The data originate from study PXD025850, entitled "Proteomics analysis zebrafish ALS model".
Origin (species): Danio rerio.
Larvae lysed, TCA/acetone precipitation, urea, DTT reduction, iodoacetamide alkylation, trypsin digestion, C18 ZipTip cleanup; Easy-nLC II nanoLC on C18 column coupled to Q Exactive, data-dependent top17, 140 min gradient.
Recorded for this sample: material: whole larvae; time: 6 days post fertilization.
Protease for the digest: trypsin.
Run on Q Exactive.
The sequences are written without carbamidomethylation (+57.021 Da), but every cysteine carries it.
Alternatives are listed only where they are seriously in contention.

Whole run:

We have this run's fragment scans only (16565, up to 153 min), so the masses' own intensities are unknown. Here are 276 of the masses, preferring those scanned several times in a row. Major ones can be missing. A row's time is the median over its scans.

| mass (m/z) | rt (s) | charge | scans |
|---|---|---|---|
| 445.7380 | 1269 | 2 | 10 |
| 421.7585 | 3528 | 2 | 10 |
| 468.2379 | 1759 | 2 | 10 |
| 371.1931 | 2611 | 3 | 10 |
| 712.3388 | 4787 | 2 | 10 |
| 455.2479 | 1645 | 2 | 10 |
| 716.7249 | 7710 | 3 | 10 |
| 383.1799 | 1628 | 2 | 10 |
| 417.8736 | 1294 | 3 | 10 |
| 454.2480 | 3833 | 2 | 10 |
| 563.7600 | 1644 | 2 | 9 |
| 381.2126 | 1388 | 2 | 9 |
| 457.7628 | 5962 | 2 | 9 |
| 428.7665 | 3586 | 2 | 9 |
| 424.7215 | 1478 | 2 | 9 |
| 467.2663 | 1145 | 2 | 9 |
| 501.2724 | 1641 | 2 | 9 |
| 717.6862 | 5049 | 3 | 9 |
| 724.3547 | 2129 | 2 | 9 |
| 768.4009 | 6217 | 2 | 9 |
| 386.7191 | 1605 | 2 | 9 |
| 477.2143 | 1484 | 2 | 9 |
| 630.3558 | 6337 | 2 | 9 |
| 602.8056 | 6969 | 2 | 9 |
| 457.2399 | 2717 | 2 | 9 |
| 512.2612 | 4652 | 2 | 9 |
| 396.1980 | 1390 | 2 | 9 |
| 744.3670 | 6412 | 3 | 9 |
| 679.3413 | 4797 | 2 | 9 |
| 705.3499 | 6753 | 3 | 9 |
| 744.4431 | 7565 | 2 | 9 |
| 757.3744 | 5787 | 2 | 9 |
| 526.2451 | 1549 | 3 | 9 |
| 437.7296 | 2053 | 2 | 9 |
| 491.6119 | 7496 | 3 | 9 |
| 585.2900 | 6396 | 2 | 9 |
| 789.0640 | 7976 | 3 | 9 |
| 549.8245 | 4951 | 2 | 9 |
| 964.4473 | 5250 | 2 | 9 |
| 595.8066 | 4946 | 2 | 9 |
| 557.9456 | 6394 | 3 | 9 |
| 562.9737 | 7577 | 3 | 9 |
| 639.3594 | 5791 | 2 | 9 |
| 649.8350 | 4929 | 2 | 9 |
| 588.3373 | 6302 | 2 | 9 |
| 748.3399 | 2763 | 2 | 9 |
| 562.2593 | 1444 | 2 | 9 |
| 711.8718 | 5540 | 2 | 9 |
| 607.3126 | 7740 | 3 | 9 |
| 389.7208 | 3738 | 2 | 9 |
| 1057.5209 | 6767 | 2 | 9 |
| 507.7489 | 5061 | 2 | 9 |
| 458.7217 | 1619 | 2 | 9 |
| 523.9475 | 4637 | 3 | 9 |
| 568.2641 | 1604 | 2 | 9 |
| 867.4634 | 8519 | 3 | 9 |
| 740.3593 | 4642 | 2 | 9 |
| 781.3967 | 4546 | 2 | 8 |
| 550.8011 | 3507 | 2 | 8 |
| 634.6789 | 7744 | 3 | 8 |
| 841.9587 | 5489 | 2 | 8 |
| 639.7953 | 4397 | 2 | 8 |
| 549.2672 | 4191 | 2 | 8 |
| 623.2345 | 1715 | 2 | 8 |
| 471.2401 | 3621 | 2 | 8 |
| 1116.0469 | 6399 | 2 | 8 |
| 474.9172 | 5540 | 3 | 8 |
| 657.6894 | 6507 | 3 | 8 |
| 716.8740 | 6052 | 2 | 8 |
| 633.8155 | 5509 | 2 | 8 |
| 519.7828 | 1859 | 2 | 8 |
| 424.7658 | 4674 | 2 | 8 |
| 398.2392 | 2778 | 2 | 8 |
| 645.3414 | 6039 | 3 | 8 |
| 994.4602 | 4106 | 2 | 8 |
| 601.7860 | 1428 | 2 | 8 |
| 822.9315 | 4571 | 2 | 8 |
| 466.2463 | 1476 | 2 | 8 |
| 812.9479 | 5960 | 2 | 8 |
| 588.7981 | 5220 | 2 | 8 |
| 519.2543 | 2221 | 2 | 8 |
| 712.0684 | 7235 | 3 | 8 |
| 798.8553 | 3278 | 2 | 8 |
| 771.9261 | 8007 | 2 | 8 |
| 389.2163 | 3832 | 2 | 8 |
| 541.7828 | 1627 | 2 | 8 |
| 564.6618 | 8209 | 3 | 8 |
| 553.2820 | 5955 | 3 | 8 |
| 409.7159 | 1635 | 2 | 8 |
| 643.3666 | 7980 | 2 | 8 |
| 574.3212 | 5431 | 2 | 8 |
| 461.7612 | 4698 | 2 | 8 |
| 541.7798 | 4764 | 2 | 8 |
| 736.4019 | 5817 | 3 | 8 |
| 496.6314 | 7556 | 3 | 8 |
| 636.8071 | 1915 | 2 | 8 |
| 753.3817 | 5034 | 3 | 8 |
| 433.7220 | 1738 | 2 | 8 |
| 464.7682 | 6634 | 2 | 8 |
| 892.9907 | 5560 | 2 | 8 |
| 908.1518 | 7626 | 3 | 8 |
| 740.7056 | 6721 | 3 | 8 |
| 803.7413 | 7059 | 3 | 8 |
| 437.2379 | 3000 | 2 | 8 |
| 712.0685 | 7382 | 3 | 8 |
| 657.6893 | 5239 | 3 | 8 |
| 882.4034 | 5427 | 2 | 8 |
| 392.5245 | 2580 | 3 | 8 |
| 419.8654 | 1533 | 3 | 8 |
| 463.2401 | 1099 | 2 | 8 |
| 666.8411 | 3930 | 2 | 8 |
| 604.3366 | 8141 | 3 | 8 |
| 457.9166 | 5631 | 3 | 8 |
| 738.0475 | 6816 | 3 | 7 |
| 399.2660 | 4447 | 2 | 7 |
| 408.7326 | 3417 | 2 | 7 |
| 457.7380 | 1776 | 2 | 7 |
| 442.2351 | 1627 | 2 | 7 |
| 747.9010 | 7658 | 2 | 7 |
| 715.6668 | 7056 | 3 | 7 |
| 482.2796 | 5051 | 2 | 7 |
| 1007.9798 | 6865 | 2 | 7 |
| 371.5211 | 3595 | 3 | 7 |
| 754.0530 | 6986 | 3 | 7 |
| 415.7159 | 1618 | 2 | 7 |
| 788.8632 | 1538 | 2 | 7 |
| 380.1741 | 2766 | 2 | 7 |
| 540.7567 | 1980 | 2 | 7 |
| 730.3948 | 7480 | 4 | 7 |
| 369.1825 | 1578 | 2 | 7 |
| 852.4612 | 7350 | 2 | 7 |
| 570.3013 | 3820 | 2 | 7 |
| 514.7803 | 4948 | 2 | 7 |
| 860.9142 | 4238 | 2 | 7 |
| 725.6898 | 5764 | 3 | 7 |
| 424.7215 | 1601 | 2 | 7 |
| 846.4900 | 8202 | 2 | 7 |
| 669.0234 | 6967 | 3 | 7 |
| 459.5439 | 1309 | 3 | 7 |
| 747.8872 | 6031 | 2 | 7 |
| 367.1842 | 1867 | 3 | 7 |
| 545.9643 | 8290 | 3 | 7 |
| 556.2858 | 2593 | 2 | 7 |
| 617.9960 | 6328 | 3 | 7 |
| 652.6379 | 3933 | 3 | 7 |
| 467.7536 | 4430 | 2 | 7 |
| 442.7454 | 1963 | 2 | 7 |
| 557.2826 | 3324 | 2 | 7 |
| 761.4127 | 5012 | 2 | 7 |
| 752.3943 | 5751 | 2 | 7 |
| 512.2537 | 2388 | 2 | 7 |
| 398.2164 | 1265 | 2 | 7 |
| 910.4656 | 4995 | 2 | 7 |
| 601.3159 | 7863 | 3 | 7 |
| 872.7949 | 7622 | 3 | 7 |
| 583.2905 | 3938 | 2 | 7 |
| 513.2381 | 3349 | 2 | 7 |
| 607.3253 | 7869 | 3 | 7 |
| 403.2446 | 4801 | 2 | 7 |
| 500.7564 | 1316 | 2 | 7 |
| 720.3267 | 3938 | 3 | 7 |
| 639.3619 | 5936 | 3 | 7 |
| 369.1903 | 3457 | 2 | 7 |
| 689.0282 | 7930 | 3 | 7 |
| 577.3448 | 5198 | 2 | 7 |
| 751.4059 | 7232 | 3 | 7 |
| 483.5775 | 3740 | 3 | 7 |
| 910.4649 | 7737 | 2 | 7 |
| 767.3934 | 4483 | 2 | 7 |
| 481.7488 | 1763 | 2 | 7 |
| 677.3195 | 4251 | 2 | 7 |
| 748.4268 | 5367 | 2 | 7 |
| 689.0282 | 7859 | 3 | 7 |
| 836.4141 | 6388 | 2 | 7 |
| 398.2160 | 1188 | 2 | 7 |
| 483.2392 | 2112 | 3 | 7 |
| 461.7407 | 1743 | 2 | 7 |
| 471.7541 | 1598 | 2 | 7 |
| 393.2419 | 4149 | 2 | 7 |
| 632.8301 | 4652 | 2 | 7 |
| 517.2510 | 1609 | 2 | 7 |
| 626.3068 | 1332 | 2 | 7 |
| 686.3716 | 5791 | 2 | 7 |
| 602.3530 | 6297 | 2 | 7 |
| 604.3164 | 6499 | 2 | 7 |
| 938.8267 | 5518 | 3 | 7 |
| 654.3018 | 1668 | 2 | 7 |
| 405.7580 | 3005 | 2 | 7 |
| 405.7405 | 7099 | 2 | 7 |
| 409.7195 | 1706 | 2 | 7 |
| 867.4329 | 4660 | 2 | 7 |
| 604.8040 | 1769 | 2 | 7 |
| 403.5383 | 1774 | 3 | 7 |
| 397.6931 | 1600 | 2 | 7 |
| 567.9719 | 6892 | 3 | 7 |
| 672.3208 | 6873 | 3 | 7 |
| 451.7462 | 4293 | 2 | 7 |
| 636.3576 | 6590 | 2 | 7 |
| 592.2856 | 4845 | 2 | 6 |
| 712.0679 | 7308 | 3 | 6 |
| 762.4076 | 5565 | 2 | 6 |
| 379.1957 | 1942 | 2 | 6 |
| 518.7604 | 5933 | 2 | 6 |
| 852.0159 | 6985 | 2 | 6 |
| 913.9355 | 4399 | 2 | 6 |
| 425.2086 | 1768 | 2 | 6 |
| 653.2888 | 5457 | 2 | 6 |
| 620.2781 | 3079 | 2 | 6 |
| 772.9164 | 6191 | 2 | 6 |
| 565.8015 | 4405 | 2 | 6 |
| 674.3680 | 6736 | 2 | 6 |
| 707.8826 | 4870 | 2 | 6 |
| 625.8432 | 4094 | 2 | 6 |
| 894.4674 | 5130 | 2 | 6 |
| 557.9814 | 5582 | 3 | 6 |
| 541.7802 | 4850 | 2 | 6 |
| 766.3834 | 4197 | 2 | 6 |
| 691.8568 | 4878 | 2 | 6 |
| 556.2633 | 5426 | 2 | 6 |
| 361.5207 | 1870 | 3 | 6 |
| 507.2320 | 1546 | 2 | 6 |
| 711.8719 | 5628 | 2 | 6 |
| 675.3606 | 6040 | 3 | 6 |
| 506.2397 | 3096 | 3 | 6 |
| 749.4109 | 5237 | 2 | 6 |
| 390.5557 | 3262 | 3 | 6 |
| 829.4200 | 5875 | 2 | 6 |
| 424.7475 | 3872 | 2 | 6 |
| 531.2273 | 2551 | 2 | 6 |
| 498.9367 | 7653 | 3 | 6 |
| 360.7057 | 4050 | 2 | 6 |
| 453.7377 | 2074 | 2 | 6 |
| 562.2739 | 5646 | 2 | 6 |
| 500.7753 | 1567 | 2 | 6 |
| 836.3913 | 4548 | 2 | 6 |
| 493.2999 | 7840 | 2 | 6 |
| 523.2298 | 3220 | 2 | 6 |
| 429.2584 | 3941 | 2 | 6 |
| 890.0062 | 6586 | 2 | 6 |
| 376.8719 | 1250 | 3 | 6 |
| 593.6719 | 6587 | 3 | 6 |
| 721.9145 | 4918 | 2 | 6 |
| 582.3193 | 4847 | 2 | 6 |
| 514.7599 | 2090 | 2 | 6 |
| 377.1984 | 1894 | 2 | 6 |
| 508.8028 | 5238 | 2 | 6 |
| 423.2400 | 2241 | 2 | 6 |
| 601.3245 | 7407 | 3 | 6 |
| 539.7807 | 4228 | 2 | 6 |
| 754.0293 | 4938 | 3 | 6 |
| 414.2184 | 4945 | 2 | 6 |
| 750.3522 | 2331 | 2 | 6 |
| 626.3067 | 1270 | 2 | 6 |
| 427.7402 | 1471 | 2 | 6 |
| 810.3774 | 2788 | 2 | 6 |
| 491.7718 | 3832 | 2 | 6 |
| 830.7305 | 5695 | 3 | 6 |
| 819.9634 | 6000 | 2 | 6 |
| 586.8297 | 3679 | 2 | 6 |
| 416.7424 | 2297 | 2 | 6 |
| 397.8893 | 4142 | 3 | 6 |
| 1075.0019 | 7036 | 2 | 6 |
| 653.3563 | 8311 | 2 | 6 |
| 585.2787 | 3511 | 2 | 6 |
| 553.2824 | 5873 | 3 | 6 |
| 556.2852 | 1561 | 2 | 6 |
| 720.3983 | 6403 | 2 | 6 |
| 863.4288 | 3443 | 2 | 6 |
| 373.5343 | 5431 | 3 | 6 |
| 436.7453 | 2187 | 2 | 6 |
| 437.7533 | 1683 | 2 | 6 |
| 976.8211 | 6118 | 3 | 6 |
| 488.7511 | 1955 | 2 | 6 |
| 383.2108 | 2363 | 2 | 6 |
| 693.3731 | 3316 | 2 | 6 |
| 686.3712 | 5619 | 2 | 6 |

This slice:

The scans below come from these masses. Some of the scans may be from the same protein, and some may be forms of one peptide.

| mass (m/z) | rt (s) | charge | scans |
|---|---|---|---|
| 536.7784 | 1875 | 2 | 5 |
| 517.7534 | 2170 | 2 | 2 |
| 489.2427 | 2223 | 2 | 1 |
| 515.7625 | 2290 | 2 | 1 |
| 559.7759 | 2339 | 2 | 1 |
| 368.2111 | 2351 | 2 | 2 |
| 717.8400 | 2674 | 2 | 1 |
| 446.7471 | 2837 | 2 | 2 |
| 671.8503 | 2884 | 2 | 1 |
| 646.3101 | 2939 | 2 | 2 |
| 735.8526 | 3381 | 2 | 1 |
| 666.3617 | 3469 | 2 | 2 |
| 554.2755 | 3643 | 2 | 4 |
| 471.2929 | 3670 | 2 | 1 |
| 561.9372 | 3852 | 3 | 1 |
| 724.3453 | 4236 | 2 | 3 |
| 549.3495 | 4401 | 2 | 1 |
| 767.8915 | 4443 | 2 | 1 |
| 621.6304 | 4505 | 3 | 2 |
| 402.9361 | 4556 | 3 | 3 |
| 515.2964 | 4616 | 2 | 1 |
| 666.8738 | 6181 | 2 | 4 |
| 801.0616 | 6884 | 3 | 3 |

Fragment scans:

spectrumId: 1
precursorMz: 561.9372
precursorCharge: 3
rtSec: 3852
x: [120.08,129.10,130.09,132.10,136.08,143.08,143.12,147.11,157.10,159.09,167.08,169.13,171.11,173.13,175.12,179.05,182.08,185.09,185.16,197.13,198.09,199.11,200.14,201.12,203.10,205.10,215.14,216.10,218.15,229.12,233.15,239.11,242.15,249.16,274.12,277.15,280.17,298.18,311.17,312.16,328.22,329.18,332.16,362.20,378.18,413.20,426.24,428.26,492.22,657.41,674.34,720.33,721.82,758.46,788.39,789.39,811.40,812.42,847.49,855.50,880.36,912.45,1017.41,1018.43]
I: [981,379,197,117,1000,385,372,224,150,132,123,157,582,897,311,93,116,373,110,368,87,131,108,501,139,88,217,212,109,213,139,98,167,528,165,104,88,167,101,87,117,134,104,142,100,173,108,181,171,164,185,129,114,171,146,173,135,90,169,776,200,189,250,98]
Annotation:
147.11  y1+ +K
218.15  y2+ +A
378.18  y3+ +C
492.22  y4+ +N
720.33  y6+ +LD
880.36  y7+ +C
1017.41  y8+ +H
721.82  y12++
143.08  b2+ +AA
242.15  b3+ +V
426.24  b5+ +PS
129.10  y1-H2O+
130.09  y1-NH3+
200.14  y2-H2O+
201.12  y2-NH3+
Peptide call: AAVPSIQHCLDNCAK
Confidence: very high

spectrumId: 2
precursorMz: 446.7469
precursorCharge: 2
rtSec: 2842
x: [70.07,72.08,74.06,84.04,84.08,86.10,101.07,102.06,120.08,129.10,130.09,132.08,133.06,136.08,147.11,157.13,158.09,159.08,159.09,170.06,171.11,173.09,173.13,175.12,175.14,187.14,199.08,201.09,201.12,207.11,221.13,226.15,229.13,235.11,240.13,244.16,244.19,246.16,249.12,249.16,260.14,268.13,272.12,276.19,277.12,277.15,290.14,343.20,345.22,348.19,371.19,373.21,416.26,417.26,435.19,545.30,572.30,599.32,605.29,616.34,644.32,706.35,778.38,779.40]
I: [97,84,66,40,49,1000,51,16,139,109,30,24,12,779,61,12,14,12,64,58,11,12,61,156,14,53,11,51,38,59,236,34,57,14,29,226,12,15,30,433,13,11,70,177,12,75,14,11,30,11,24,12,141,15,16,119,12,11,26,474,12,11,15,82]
Annotation:
175.12  y1+ +R
246.16  y2+ +A
345.22  y3+ +V
416.26  y4+ +A
545.30  y5+ +E
616.34  y6+ +A
779.40  y7+ +Y
277.15  b2+ +LY
348.19  b3+ +A
158.09  y1-NH3+
229.13  y2-NH3+
599.32  y6-NH3+
249.16  a2+
171.11  int. AV
173.09  int. AE-CO
201.09  int. AE
207.11  int. YA-CO
235.11  int. YA
272.12  int. AEA
371.19  int. AEAV
72.08  V immonium
84.04  E-H2O immonium
86.10  L/I immonium
102.06  E immonium
136.08  Y immonium
Peptide call: LYAEAVAR
Confidence: very high

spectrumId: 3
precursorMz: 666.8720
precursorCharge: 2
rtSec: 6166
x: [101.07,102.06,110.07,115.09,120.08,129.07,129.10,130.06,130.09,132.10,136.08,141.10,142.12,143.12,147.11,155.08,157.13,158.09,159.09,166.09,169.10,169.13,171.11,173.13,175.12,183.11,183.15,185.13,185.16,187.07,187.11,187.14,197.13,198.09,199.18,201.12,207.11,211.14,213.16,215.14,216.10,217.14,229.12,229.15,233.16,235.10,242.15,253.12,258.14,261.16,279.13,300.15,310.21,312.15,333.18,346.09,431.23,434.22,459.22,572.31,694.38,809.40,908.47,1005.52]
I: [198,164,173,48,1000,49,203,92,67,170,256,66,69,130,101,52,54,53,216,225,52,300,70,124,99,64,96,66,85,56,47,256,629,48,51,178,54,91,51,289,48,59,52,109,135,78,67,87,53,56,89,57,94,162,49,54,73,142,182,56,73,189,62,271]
Annotation:
147.11  y1+ +K
333.18  y3+ +AD
434.22  y4+ +T
694.38  y6+ +FI
809.40  y7+ +D
908.47  y8+ +V
1005.52  y9+ +P
215.14  b2+ +IT
129.10  y1-H2O+
130.09  y1-NH3+
197.13  b2-H2O+
310.21  b3-H2O+
187.14  a2+
312.15  int. PVD
459.22  int. PVDF
572.31  int. PVDFI
120.08  F immonium
Peptide call: ITLPVDFITADK
Confidence: very high

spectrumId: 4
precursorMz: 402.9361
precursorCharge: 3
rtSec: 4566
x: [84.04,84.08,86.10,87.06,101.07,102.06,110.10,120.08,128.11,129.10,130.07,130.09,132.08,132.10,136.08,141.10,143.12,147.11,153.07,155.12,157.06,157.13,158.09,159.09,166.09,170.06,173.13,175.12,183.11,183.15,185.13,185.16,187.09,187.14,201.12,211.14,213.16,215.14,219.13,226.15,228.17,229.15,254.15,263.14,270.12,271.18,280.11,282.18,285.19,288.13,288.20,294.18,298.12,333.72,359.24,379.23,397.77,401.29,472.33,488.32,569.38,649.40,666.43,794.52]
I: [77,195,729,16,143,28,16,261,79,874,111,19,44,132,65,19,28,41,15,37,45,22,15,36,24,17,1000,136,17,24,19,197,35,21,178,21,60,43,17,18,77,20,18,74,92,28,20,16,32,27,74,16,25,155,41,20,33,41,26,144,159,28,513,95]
Annotation:
175.12  y1+ +R
288.20  y2+ +L
359.24  y3+ +A
472.33  y4+ +L
569.38  y5+ +P
285.19  y5++
666.43  y6+ +P
333.72  y6++
794.52  y7+ +K
397.77  y7++
201.12  b2+ +TV
158.09  y1-NH3+
271.18  y2-NH3+
649.40  y6-NH3+
183.11  b2-H2O+
173.13  a2+
157.13  int. LA-CO
183.15  int. PL-CO
185.13  int. LA
185.16  int. VI-CO
211.14  int. PL
213.16  int. VI
226.15  int. KP
228.17  int. VK
282.18  int. PLA
379.23  int. PPLA
84.08  K-NH3 immonium
86.10  L/I immonium
Peptide call: TVIVKPPLALR
Confidence: very high

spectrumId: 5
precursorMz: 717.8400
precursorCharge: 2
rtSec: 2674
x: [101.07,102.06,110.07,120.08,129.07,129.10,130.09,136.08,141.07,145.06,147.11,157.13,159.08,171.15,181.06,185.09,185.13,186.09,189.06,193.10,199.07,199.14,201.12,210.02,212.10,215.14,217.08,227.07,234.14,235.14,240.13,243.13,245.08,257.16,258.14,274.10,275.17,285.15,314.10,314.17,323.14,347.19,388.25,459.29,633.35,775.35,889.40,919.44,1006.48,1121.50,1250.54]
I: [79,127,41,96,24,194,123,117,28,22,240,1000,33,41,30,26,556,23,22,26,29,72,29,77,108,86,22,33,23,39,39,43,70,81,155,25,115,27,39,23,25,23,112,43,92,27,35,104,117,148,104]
Annotation:
147.11  y1+ +K
275.17  y2+ +Q
388.25  y3+ +L
459.29  y4+ +A
633.35  y6+ +SS
919.44  y9+ +GDN
1006.48  y10+ +S
1121.50  y11+ +D
1250.54  y12+ +E
185.13  b2+ +AL
314.17  b3+ +E
129.10  y1-H2O+
130.09  y1-NH3+
257.16  y2-H2O+
258.14  y2-NH3+
157.13  a2+
141.07  int. SA-H2O
145.06  int. SG
159.08  int. SA
215.14  int. LE-CO
217.08  int. ED-CO
227.07  int. ED-H2O
243.13  int. LE
245.08  int. ED
101.07  Q immonium
102.06  E immonium
Peptide call: ALEDSGDNSSALQK
Confidence: very high

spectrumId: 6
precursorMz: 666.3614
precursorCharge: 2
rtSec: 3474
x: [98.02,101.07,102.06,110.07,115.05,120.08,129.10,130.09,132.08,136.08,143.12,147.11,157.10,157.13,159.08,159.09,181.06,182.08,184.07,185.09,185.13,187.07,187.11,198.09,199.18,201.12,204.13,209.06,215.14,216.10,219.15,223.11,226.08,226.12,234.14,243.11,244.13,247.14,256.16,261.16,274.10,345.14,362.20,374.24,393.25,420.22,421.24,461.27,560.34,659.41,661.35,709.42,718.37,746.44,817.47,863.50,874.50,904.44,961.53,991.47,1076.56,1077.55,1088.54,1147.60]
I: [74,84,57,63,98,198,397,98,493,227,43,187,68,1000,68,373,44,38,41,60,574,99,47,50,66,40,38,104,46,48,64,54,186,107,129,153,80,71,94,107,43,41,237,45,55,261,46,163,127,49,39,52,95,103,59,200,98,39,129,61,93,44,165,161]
Annotation:
147.11  y1+ +K
204.13  y2+ +G
261.16  y3+ +G
362.20  y4+ +T
461.27  y5+ +V
560.34  y6+ +V
659.41  y7+ +V
746.44  y8+ +S
817.47  y9+ +A
874.50  y10+ +G
961.53  y11+ +S
1076.56  y12+ +D
1147.60  y13+ +A
185.13  b2+ +AI
256.16  b3+ +A
129.10  y1-H2O+
130.09  y1-NH3+
187.11  y2-NH3+
244.13  y3-NH3+
157.13  a2+
115.05  int. GG
159.08  int. AS
187.07  int. AD
198.09  int. SGA-H2O
201.12  int. VT
216.10  int. SGA
274.10  int. ADS
Peptide call: AIADSGASVVVTGGK
Confidence: very high
Another precursor seems to contribute: NQPSWGTGENIK [z=2] - b2+ 243.11, y3+ 374.24, y6+ 661.35, y7+ 718.37, y10+ 1088.54

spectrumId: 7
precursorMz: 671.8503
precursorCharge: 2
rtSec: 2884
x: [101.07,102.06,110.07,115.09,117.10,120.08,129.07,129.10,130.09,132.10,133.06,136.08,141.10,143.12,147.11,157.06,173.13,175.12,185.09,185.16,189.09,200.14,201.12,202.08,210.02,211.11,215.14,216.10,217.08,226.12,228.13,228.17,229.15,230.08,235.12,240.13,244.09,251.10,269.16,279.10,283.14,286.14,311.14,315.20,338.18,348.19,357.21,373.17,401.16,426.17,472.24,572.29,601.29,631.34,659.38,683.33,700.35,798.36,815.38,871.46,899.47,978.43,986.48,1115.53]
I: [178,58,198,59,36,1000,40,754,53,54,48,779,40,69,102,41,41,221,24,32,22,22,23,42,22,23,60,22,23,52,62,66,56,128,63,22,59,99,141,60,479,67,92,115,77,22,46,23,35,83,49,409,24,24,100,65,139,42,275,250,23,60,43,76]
Annotation:
175.12  y1+ +R
659.38  y6+
871.46  y8+ +PD
1115.53  y10+ +ED
228.17  b2+ +VK
357.21  b3+ +E
472.24  b4+ +D
101.07  Q immonium
102.06  E immonium
Peptide call: VKEDPDGVISQR
Confidence: high

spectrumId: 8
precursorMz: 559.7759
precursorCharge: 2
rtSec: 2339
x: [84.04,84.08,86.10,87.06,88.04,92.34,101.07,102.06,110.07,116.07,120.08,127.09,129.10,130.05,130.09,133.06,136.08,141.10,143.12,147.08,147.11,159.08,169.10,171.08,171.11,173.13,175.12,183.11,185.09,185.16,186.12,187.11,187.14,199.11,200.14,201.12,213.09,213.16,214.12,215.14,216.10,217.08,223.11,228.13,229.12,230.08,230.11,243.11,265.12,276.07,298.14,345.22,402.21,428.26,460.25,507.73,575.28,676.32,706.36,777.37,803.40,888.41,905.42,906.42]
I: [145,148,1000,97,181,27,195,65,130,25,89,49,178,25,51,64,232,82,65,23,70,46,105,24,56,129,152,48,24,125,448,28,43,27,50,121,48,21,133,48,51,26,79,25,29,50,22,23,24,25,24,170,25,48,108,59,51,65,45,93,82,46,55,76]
Annotation:
147.11  y1+ +K
706.36  y6+
803.40  y7+ +P
402.21  y7++
201.12  b2+ +IS
129.10  y1-H2O+
130.09  y1-NH3+
183.11  b2-H2O+
298.14  b3-H2O+
173.13  a2+
84.08  K-NH3 immonium
86.10  L/I immonium
88.04  D immonium
110.07  H immonium
136.08  Y immonium
Peptide call: ISDPTASHYK
Confidence: high

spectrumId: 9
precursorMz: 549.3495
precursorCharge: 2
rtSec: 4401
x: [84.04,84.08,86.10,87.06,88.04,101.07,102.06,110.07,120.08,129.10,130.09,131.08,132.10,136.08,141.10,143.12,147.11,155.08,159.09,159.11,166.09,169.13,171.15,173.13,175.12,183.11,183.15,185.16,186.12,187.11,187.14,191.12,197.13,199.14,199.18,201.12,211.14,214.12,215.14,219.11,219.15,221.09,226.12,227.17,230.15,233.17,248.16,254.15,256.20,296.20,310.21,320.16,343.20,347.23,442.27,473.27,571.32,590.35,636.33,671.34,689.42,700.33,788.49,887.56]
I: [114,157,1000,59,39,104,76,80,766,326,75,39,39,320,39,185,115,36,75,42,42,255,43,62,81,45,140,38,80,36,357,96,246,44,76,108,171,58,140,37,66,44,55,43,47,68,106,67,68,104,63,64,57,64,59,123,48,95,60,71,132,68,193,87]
Annotation:
147.11  y1+ +K
248.16  y2+ +T
347.23  y3+ +V
590.35  y6+ +SGV
689.42  y7+ +V
788.49  y8+ +V
887.56  y9+ +V
211.14  b2+ +LP
310.21  b3+ +V
129.10  y1-H2O+
130.09  y1-NH3+
230.15  y2-H2O+
183.15  a2+
296.20  int. PVV
343.20  int. VVSG
84.08  K-NH3 immonium
86.10  L/I immonium
Peptide call: LPVVVSGVVTK
Confidence: very high

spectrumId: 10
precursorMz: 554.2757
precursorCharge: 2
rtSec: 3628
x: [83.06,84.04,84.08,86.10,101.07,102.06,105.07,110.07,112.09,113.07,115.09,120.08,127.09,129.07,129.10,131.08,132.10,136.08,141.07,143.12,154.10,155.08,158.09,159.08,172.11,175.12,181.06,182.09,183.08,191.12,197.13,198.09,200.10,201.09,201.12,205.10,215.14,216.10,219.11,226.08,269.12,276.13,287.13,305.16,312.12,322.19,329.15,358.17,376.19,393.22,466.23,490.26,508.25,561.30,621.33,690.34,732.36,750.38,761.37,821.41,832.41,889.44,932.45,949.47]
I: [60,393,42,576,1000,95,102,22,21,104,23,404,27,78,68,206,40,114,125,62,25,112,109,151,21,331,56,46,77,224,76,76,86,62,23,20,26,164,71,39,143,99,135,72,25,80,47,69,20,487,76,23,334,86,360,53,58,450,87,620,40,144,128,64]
Annotation:
175.12  y1+ +R
322.19  y2+ +F
393.22  y3+ +A
508.25  y4+ +D
621.33  y5+ +I
750.38  y6+ +E
821.41  y7+ +A
949.47  y8+ +Q
159.08  b2+ +AS
287.13  b3+ +Q
358.17  b4+ +A
158.09  y1-NH3+
305.16  y2-NH3+
376.19  y3-NH3+
732.36  y6-H2O+
932.45  y8-NH3+
466.23  y8-H2O++
141.07  b2-H2O+
269.12  b3-H2O+
131.08  a2+
172.11  int. QA-CO
183.08  int. AE-H2O
191.12  int. AF-CO
198.09  int. SQ-H2O
200.10  int. QA
201.09  int. AE
216.10  int. SQ
219.11  int. AF
329.15  int. QAE
84.04  E-H2O immonium
86.10  L/I immonium
101.07  Q immonium
102.06  E immonium
112.09  R-NH3 immonium
120.08  F immonium
Peptide call: ASQAEIDAFR
Confidence: very high

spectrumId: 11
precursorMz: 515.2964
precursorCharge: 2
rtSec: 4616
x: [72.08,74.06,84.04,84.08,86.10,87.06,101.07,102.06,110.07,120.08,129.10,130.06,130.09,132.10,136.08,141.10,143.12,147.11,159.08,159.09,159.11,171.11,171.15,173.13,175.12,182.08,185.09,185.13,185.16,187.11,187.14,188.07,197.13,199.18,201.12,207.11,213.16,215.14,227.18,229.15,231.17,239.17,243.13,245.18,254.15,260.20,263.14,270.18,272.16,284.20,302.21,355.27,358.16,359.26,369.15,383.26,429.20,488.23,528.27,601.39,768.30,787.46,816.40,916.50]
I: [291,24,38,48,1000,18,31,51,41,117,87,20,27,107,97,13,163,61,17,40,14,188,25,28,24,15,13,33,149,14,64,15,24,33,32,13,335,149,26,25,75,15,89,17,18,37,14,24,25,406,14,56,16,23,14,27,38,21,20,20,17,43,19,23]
Annotation:
147.11  y1+ +K
260.20  y2+ +L
359.26  y3+ +V
601.39  y5+ +LE
787.46  y7+ +AD
916.50  y8+ +E
243.13  b2+ +IE
429.20  b4+ +AD
129.10  y1-H2O+
130.09  y1-NH3+
215.14  a2+
358.16  int. DLE
72.08  V immonium
84.04  E-H2O immonium
84.08  K-NH3 immonium
86.10  L/I immonium
102.06  E immonium
Peptide call: IEADLEVLK
Confidence: very high

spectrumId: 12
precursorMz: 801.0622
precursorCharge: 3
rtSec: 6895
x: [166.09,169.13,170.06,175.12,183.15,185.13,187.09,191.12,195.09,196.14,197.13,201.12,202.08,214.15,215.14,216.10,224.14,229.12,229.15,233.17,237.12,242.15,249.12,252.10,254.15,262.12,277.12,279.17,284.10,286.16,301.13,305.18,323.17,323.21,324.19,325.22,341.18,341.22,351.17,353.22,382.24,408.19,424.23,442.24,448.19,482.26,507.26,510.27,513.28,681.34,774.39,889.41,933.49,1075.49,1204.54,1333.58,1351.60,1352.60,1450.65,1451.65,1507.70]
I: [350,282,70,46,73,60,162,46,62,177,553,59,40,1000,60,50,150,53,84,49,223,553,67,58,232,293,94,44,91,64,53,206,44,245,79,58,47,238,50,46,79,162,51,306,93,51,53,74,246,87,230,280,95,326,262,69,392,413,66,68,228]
Annotation:
305.18  y3+ +GTK
442.24  y4+ +H
513.28  y5+ +A
774.39  y7+ +NF
889.41  y8+ +D
1075.49  y9+ +W
1204.54  y10+ +E
1351.60  y11+ +F
1450.65  y12+ +V
1507.70  y13+ +G
242.15  b2+ +QI
341.22  b3+ +V
424.23  y4-H2O+
1333.58  y11-H2O+
224.14  b2-H2O+
323.21  b3-H2O+
324.19  b3-NH3+
510.27  b4-NH3+
681.34  b6-NH3+
933.49  b9-H2O+
214.15  a2+
169.13  int. PV-CO
195.09  int. HG
197.13  int. PV
249.12  int. FE-CO
254.15  int. GPV
262.12  int. NF
277.12  int. FE
286.16  int. VW
301.13  int. WN
353.22  int. PVGV
1352.60  y11+ 13C
1451.65  y12+ 13C
Peptide call: QIVWNGPVGVFEWDNFAHGTK
Confidence: very high

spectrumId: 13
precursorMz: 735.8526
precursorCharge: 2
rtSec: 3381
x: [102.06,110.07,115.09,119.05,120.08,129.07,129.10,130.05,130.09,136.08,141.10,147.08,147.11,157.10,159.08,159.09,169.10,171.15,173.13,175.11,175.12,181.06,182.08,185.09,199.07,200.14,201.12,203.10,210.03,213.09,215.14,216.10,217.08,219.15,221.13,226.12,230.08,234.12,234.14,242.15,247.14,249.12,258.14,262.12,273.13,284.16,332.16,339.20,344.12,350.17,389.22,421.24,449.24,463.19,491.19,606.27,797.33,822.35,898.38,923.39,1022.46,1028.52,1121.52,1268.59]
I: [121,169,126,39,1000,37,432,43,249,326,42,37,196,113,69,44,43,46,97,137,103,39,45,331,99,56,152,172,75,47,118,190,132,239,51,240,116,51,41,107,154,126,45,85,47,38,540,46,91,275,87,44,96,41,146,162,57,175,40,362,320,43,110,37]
Annotation:
147.11  y1+ +K
606.27  y5+
822.35  y7+ +TD
923.39  y8+ +T
1022.46  y9+ +V
1121.52  y10+ +V
1268.59  y11+ +F
203.10  b2+ +TT
350.17  b3+ +F
449.24  b4+ +V
129.10  y1-H2O+
130.09  y1-NH3+
258.14  y2-H2O+
185.09  b2-H2O+
332.16  b3-H2O+
175.11  a2+
421.24  a4+
173.13  int. VT-CO
199.07  int. TD-H2O
201.12  int. VT
217.08  int. TD
219.15  int. FV-CO
221.13  int. TF-CO
247.14  int. FV
249.12  int. TF
102.06  E immonium
120.08  F immonium
Peptide call: TTFVVTTDSNEEK
Confidence: very high

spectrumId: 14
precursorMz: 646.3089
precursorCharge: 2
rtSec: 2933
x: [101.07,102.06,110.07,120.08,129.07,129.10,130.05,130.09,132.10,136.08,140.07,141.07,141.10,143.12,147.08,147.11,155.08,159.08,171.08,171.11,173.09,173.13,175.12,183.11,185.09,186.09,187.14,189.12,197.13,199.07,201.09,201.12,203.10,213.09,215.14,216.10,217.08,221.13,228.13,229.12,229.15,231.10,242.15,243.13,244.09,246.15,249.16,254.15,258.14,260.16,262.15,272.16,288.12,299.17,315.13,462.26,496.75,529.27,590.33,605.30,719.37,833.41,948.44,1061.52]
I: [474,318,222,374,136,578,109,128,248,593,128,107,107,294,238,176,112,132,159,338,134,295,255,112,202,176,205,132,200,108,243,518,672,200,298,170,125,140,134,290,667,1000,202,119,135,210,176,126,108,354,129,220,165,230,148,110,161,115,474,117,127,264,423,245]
Annotation:
175.12  y1+ +R
262.15  y2+ +S
462.26  y4+ +SI
590.33  y6+ +GA
719.37  y7+ +E
833.41  y8+ +N
948.44  y9+ +D
1061.52  y10+ +I
231.10  b2+ +TE
213.09  b2-H2O+
203.10  a2+
216.10  int. GAS
254.15  int. ASI-H2O
272.16  int. ASI
102.06  E immonium
Peptide call: TEIDNEGASISR
Confidence: very high

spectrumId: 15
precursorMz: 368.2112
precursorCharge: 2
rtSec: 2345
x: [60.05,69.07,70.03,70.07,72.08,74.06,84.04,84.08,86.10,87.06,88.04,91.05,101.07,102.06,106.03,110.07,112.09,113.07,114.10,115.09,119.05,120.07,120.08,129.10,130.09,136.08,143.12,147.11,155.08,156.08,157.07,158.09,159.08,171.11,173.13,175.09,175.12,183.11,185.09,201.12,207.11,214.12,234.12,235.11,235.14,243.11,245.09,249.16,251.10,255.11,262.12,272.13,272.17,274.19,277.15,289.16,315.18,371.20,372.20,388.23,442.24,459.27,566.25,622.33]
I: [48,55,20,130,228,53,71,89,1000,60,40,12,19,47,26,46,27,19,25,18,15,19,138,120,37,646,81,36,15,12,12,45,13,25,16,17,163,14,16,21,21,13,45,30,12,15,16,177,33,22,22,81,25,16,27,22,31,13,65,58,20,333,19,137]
Annotation:
175.12  y1+ +R
289.16  y3+ +GG
388.23  y4+ +V
459.27  y5+ +A
622.33  y6+ +Y
277.15  b2+ +LY
158.09  y1-NH3+
272.13  y3-NH3+
371.20  y4-NH3+
442.24  y5-NH3+
249.16  a2+
143.12  int. AV-CO
171.11  int. AV
207.11  int. YA-CO
214.12  int. VGG
235.11  int. YA
72.08  V immonium
86.10  L/I immonium
112.09  R-NH3 immonium
136.08  Y immonium
Peptide call: LYAVGGR
Confidence: moderate

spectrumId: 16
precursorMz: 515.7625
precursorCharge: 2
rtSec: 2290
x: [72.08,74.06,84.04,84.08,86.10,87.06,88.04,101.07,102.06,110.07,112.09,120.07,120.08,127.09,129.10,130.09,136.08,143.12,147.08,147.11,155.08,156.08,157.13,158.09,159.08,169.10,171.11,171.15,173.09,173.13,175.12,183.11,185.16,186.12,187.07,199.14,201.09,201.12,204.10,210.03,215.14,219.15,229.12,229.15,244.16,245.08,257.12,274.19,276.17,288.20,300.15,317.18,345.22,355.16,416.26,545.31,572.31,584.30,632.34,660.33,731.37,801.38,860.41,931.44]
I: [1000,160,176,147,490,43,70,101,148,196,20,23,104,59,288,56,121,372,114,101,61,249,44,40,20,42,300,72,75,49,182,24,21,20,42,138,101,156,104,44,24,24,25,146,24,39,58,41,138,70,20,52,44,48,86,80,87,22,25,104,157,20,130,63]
Annotation:
175.12  y1+ +R
274.19  y2+ +V
345.22  y3+ +A
416.26  y4+ +A
545.31  y5+ +E
660.33  y6+ +D
731.37  y7+ +A
860.41  y8+ +E
931.44  y9+ +A
171.11  b2+ +VA
300.15  b3+ +E
158.09  y1-NH3+
143.12  a2+
72.08  V immonium
84.04  E-H2O immonium
88.04  D immonium
102.06  E immonium
112.09  R-NH3 immonium
Peptide call: VAEADEAAVR
Confidence: very high

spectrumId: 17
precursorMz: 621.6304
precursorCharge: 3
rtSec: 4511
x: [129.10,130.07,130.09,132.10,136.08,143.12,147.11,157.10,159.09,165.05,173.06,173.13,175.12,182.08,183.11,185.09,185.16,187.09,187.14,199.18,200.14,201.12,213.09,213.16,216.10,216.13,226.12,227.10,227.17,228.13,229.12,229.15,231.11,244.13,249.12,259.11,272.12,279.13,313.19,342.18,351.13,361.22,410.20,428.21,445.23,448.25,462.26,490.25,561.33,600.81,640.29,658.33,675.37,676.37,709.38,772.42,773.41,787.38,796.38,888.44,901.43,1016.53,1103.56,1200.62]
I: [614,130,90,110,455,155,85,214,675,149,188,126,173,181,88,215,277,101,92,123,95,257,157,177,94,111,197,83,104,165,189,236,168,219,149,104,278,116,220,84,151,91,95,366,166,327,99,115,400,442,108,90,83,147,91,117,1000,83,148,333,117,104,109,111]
Annotation:
175.12  y1+ +R
361.22  y3+ +VS
448.25  y4+ +S
561.33  y5+ +L
676.37  y6+ +D
773.41  y7+ +P
888.44  y8+ +D
1016.53  y9+ +K
1103.56  y10+ +S
1200.62  y11+ +P
600.81  y11++
658.33  y12++ +D
796.38  y14++ +EF
173.06  b2+ +DG
272.12  b3+ +V
787.38  y14-H2O++
244.13  a3+
313.19  int. PSK
428.21  int. DPSK
640.29  int. PSKDPD
Peptide call: DGVEFDPSKDPDLSVSR
Confidence: very high

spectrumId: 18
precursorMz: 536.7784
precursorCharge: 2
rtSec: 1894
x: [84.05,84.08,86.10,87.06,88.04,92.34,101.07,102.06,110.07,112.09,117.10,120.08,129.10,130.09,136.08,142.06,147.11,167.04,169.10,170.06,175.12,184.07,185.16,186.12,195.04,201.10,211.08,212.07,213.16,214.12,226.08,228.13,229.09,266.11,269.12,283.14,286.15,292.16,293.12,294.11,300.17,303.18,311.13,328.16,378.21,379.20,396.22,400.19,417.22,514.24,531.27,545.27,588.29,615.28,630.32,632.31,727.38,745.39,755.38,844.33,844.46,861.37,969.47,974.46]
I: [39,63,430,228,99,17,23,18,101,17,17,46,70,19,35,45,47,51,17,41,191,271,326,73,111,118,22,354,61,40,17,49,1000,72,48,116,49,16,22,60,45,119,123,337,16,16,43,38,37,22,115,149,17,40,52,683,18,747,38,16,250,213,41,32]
Annotation:
175.12  y1+ +R
303.18  y2+ +Q
417.22  y3+ +N
531.27  y4+ +N
632.31  y5+ +T
745.39  y6+ +I
844.46  y7+ +V
229.09  b2+ +NN
328.16  b3+ +V
286.15  y2-NH3+
400.19  y3-NH3+
514.24  y4-NH3+
615.28  y5-NH3+
727.38  y6-H2O+
211.08  b2-H2O+
212.07  b2-NH3+
311.13  b3-NH3+
87.06  a1+
201.10  a2+
300.17  a3+
185.16  int. VI-CO
186.12  int. NV-CO
213.16  int. VI
214.12  int. NV
84.05  Q-NH3 immonium
86.10  L/I immonium
101.07  Q immonium
112.09  R-NH3 immonium
Peptide call: NNVITNNQR
Confidence: very high

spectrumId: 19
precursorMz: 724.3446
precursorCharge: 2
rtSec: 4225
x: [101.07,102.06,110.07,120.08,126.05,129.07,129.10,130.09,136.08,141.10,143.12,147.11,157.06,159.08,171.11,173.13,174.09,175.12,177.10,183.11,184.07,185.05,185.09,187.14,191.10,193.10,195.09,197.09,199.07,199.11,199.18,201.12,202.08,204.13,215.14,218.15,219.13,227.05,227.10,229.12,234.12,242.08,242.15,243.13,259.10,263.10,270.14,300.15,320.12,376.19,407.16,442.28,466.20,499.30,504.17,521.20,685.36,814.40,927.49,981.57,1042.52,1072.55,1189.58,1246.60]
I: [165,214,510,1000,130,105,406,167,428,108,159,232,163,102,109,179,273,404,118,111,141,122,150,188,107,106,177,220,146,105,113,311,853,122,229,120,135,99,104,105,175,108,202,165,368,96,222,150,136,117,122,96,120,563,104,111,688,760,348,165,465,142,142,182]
Annotation:
175.12  y1+ +R
442.28  y4+ +PAV
499.30  y5+ +G
685.36  y7+ +GE
814.40  y8+ +E
927.49  y9+ +I
1042.52  y10+ +D
1189.58  y11+ +F
1246.60  y12+ +G
202.08  b2+ +NS
259.10  b3+ +G
521.20  b5+ +FD
184.07  b2-H2O+
185.05  b2-NH3+
242.08  b3-NH3+
504.17  b5-NH3+
174.09  a2+
143.12  int. AV-CO
171.11  int. AV
201.12  int. DI-CO
215.14  int. IE-CO
229.12  int. DI
243.13  int. IE
263.10  int. FD
300.15  int. IEG
320.12  int. GFD
407.16  int. SGFD
102.06  E immonium
120.08  F immonium
Peptide call: NSGFDIEGEGPAVR
Confidence: very high

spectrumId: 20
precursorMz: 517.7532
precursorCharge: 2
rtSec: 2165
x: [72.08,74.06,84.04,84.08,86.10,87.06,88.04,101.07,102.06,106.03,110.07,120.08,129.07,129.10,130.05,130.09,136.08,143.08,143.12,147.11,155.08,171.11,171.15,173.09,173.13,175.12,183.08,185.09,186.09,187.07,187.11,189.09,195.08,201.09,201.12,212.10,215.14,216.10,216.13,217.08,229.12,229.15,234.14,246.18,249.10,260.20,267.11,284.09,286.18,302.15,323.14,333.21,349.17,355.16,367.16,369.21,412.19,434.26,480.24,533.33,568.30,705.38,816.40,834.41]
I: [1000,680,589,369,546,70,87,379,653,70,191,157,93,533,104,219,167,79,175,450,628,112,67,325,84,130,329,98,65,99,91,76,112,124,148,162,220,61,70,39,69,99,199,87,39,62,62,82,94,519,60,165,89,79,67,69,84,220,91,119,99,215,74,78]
Annotation:
147.11  y1+ +K
246.18  y2+ +V
333.21  y3+ +S
434.26  y4+ +T
533.33  y5+ +V
705.38  y7+ +GD
834.41  y8+ +E
201.09  b2+ +EA
129.10  y1-H2O+
130.09  y1-NH3+
229.15  y2-NH3+
816.40  y8-H2O+
183.08  b2-H2O+
102.06  a1+
173.09  a2+
72.08  V immonium
74.06  T immonium
84.04  E-H2O immonium
84.08  K-NH3 immonium
88.04  D immonium
Peptide call: EAEGDVTSVK
Confidence: very high

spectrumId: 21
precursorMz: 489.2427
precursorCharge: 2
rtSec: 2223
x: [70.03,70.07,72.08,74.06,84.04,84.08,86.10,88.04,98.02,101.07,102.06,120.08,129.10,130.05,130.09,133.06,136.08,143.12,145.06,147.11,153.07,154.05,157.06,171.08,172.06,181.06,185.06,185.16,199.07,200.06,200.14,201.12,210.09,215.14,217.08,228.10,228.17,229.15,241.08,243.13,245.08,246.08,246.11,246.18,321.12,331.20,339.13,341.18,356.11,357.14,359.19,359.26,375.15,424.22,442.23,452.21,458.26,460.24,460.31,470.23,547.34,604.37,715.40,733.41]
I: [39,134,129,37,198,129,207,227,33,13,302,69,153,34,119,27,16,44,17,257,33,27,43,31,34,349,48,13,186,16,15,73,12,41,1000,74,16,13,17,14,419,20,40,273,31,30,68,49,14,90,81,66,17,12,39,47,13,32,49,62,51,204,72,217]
Annotation:
147.11  y1+ +K
246.18  y2+ +V
359.26  y3+ +I
460.31  y4+ +T
547.34  y5+ +S
604.37  y6+ +G
733.41  y7+ +E
245.08  b2+ +DE
129.10  y1-H2O+
130.09  y1-NH3+
228.17  y2-H2O+
229.15  y2-NH3+
715.40  y7-H2O+
356.11  b3-H2O+
88.04  a1+
217.08  a2+
145.06  int. GS
215.14  int. TI
228.10  int. GST-H2O
246.11  int. GST
359.19  int. GSTI
375.15  int. EGST
72.08  V immonium
74.06  T immonium
84.04  E-H2O immonium
84.08  K-NH3 immonium
86.10  L/I immonium
102.06  E immonium
Peptide call: DEEGSTIVK
Confidence: very high

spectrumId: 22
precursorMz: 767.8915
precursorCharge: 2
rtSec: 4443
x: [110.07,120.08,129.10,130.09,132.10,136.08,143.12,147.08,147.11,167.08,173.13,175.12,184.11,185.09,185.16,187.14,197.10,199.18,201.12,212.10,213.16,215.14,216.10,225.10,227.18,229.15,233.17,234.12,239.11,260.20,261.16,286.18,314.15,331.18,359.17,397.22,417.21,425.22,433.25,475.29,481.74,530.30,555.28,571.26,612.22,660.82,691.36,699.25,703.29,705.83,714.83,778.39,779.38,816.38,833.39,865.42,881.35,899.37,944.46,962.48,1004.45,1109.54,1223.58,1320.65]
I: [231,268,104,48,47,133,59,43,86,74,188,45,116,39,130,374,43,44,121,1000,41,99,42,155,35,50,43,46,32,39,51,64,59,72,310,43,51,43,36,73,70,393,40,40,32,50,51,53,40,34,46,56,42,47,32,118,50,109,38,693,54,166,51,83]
Annotation:
147.11  y1+ +K
260.20  y2+ +L
475.29  y4+ +SQ
691.36  y6+ +SE
778.39  y7+ +S
865.42  y8+ +S
962.48  y9+ +P
481.74  y9++
1109.54  y10+ +F
555.28  y10++
1223.58  y11+ +N
1320.65  y12+ +P
660.82  y12++
215.14  b2+ +TL
129.10  y1-H2O+
130.09  y1-NH3+
944.46  y9-H2O+
187.14  a2+
359.17  int. PNF
120.08  F immonium
Peptide call: TLPNFPSSSESQLK
Confidence: very high

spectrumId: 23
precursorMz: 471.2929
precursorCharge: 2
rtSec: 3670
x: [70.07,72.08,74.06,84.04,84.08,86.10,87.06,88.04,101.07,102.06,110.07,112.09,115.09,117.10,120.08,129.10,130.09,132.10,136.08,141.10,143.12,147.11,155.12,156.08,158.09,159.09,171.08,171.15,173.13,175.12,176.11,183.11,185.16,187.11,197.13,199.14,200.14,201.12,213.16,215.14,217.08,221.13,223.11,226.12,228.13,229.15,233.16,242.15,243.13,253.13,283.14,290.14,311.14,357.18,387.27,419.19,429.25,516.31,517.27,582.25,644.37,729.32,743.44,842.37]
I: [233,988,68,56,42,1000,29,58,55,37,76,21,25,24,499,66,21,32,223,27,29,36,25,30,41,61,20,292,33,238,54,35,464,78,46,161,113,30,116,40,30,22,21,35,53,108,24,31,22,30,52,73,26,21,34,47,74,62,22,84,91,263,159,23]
Annotation:
175.12  y1+ +R
387.27  y3+ +IV
516.31  y4+ +E
644.37  y5+ +Q
743.44  y6+ +V
199.14  b2+ +VV
158.09  y1-NH3+
171.15  a2+
185.16  int. IV-CO
200.14  int. VQ-CO
213.16  int. IV
215.14  int. EI-CO
228.13  int. VQ
243.13  int. EI
357.18  int. VQE
72.08  V immonium
84.04  E-H2O immonium
86.10  L/I immonium
101.07  Q immonium
102.06  E immonium
112.09  R-NH3 immonium
Peptide call: VVVQEIVR
Confidence: very high

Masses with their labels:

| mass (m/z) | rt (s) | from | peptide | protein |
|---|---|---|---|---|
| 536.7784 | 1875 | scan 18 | NNVITNNQR | pgk1 |
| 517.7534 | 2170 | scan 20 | EAEGDVTSVK | cct8 |
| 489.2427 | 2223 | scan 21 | DEEGSTIVK | pgk1 |
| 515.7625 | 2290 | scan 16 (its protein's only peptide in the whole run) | VAEADEAAVR | hectd3 (rests on one peptide) |
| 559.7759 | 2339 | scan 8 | ISDPTASHYK | l1cama |
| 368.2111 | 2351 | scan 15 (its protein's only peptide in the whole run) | LYAVGGR (uncertain) | keap1b, if the peptide is right (rests on one peptide) |
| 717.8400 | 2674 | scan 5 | ALEDSGDNSSALQK | evplb |
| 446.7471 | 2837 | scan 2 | LYAEAVAR | pgk1 |
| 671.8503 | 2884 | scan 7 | VKEDPDGVISQR | hnrnpm |
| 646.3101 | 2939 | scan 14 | TEIDNEGASISR | evplb |
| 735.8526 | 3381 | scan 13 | TTFVVTTDSNEEK | l1cama |
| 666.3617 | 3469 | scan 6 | AIADSGASVVVTGGK | cct8 |
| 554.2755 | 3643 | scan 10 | ASQAEIDAFR | pgk1 |
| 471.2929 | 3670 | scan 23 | VVVQEIVR | evplb |
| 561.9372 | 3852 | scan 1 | AAVPSIQHCLDNCAK | pgk1 |
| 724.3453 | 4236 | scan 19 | NSGFDIEGEGPAVR | cct8 |
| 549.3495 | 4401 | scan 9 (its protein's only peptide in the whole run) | LPVVVSGVVTK | dap (rests on one peptide) |
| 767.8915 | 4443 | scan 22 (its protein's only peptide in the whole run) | TLPNFPSSSESQLK | slc15a1a (rests on one peptide) |
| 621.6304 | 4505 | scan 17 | DGVEFDPSKDPDLSVSR | l1cama |
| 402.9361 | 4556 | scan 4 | TVIVKPPLALR | l1cama |
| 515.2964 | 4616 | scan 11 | IEADLEVLK | evplb |
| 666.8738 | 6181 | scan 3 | ITLPVDFITADK | pgk1 |
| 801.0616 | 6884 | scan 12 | QIVWNGPVGVFEWDNFAHGTK | pgk1 |

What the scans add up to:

- Scans 1, 2, 3, 10, 12, 18 and 21: 7 peptides of Phosphoglycerate kinase (pgk1, Q7ZV29). These scans cover residues 31-39, 42-56, 142-151, 259-267, 280-291, 323-330 and 333-353 of its 417 residues.
- Scans 4, 8, 13 and 17: 4 peptides of Neural cell adhesion molecule L1.2 isoform X1 (l1cama, A0ACD6B6K1). These scans cover residues 88-104, 530-540, 879-891 and 983-992 of its 1271 residues.
- Scans 5, 11, 14 and 23: 4 peptides of Envoplakin (evplb, A0AC58J0P1). These scans cover residues 175-188, 939-947, 1341-1348 and 1453-1464 of its 2010 residues.
- Scans 6, 19 and 20: 3 peptides of T-complex protein 1 subunit theta isoform X1 (cct8, A0ACD6B7F7). These scans cover residues 226-235, 282-296 and 477-490 of its 558 residues.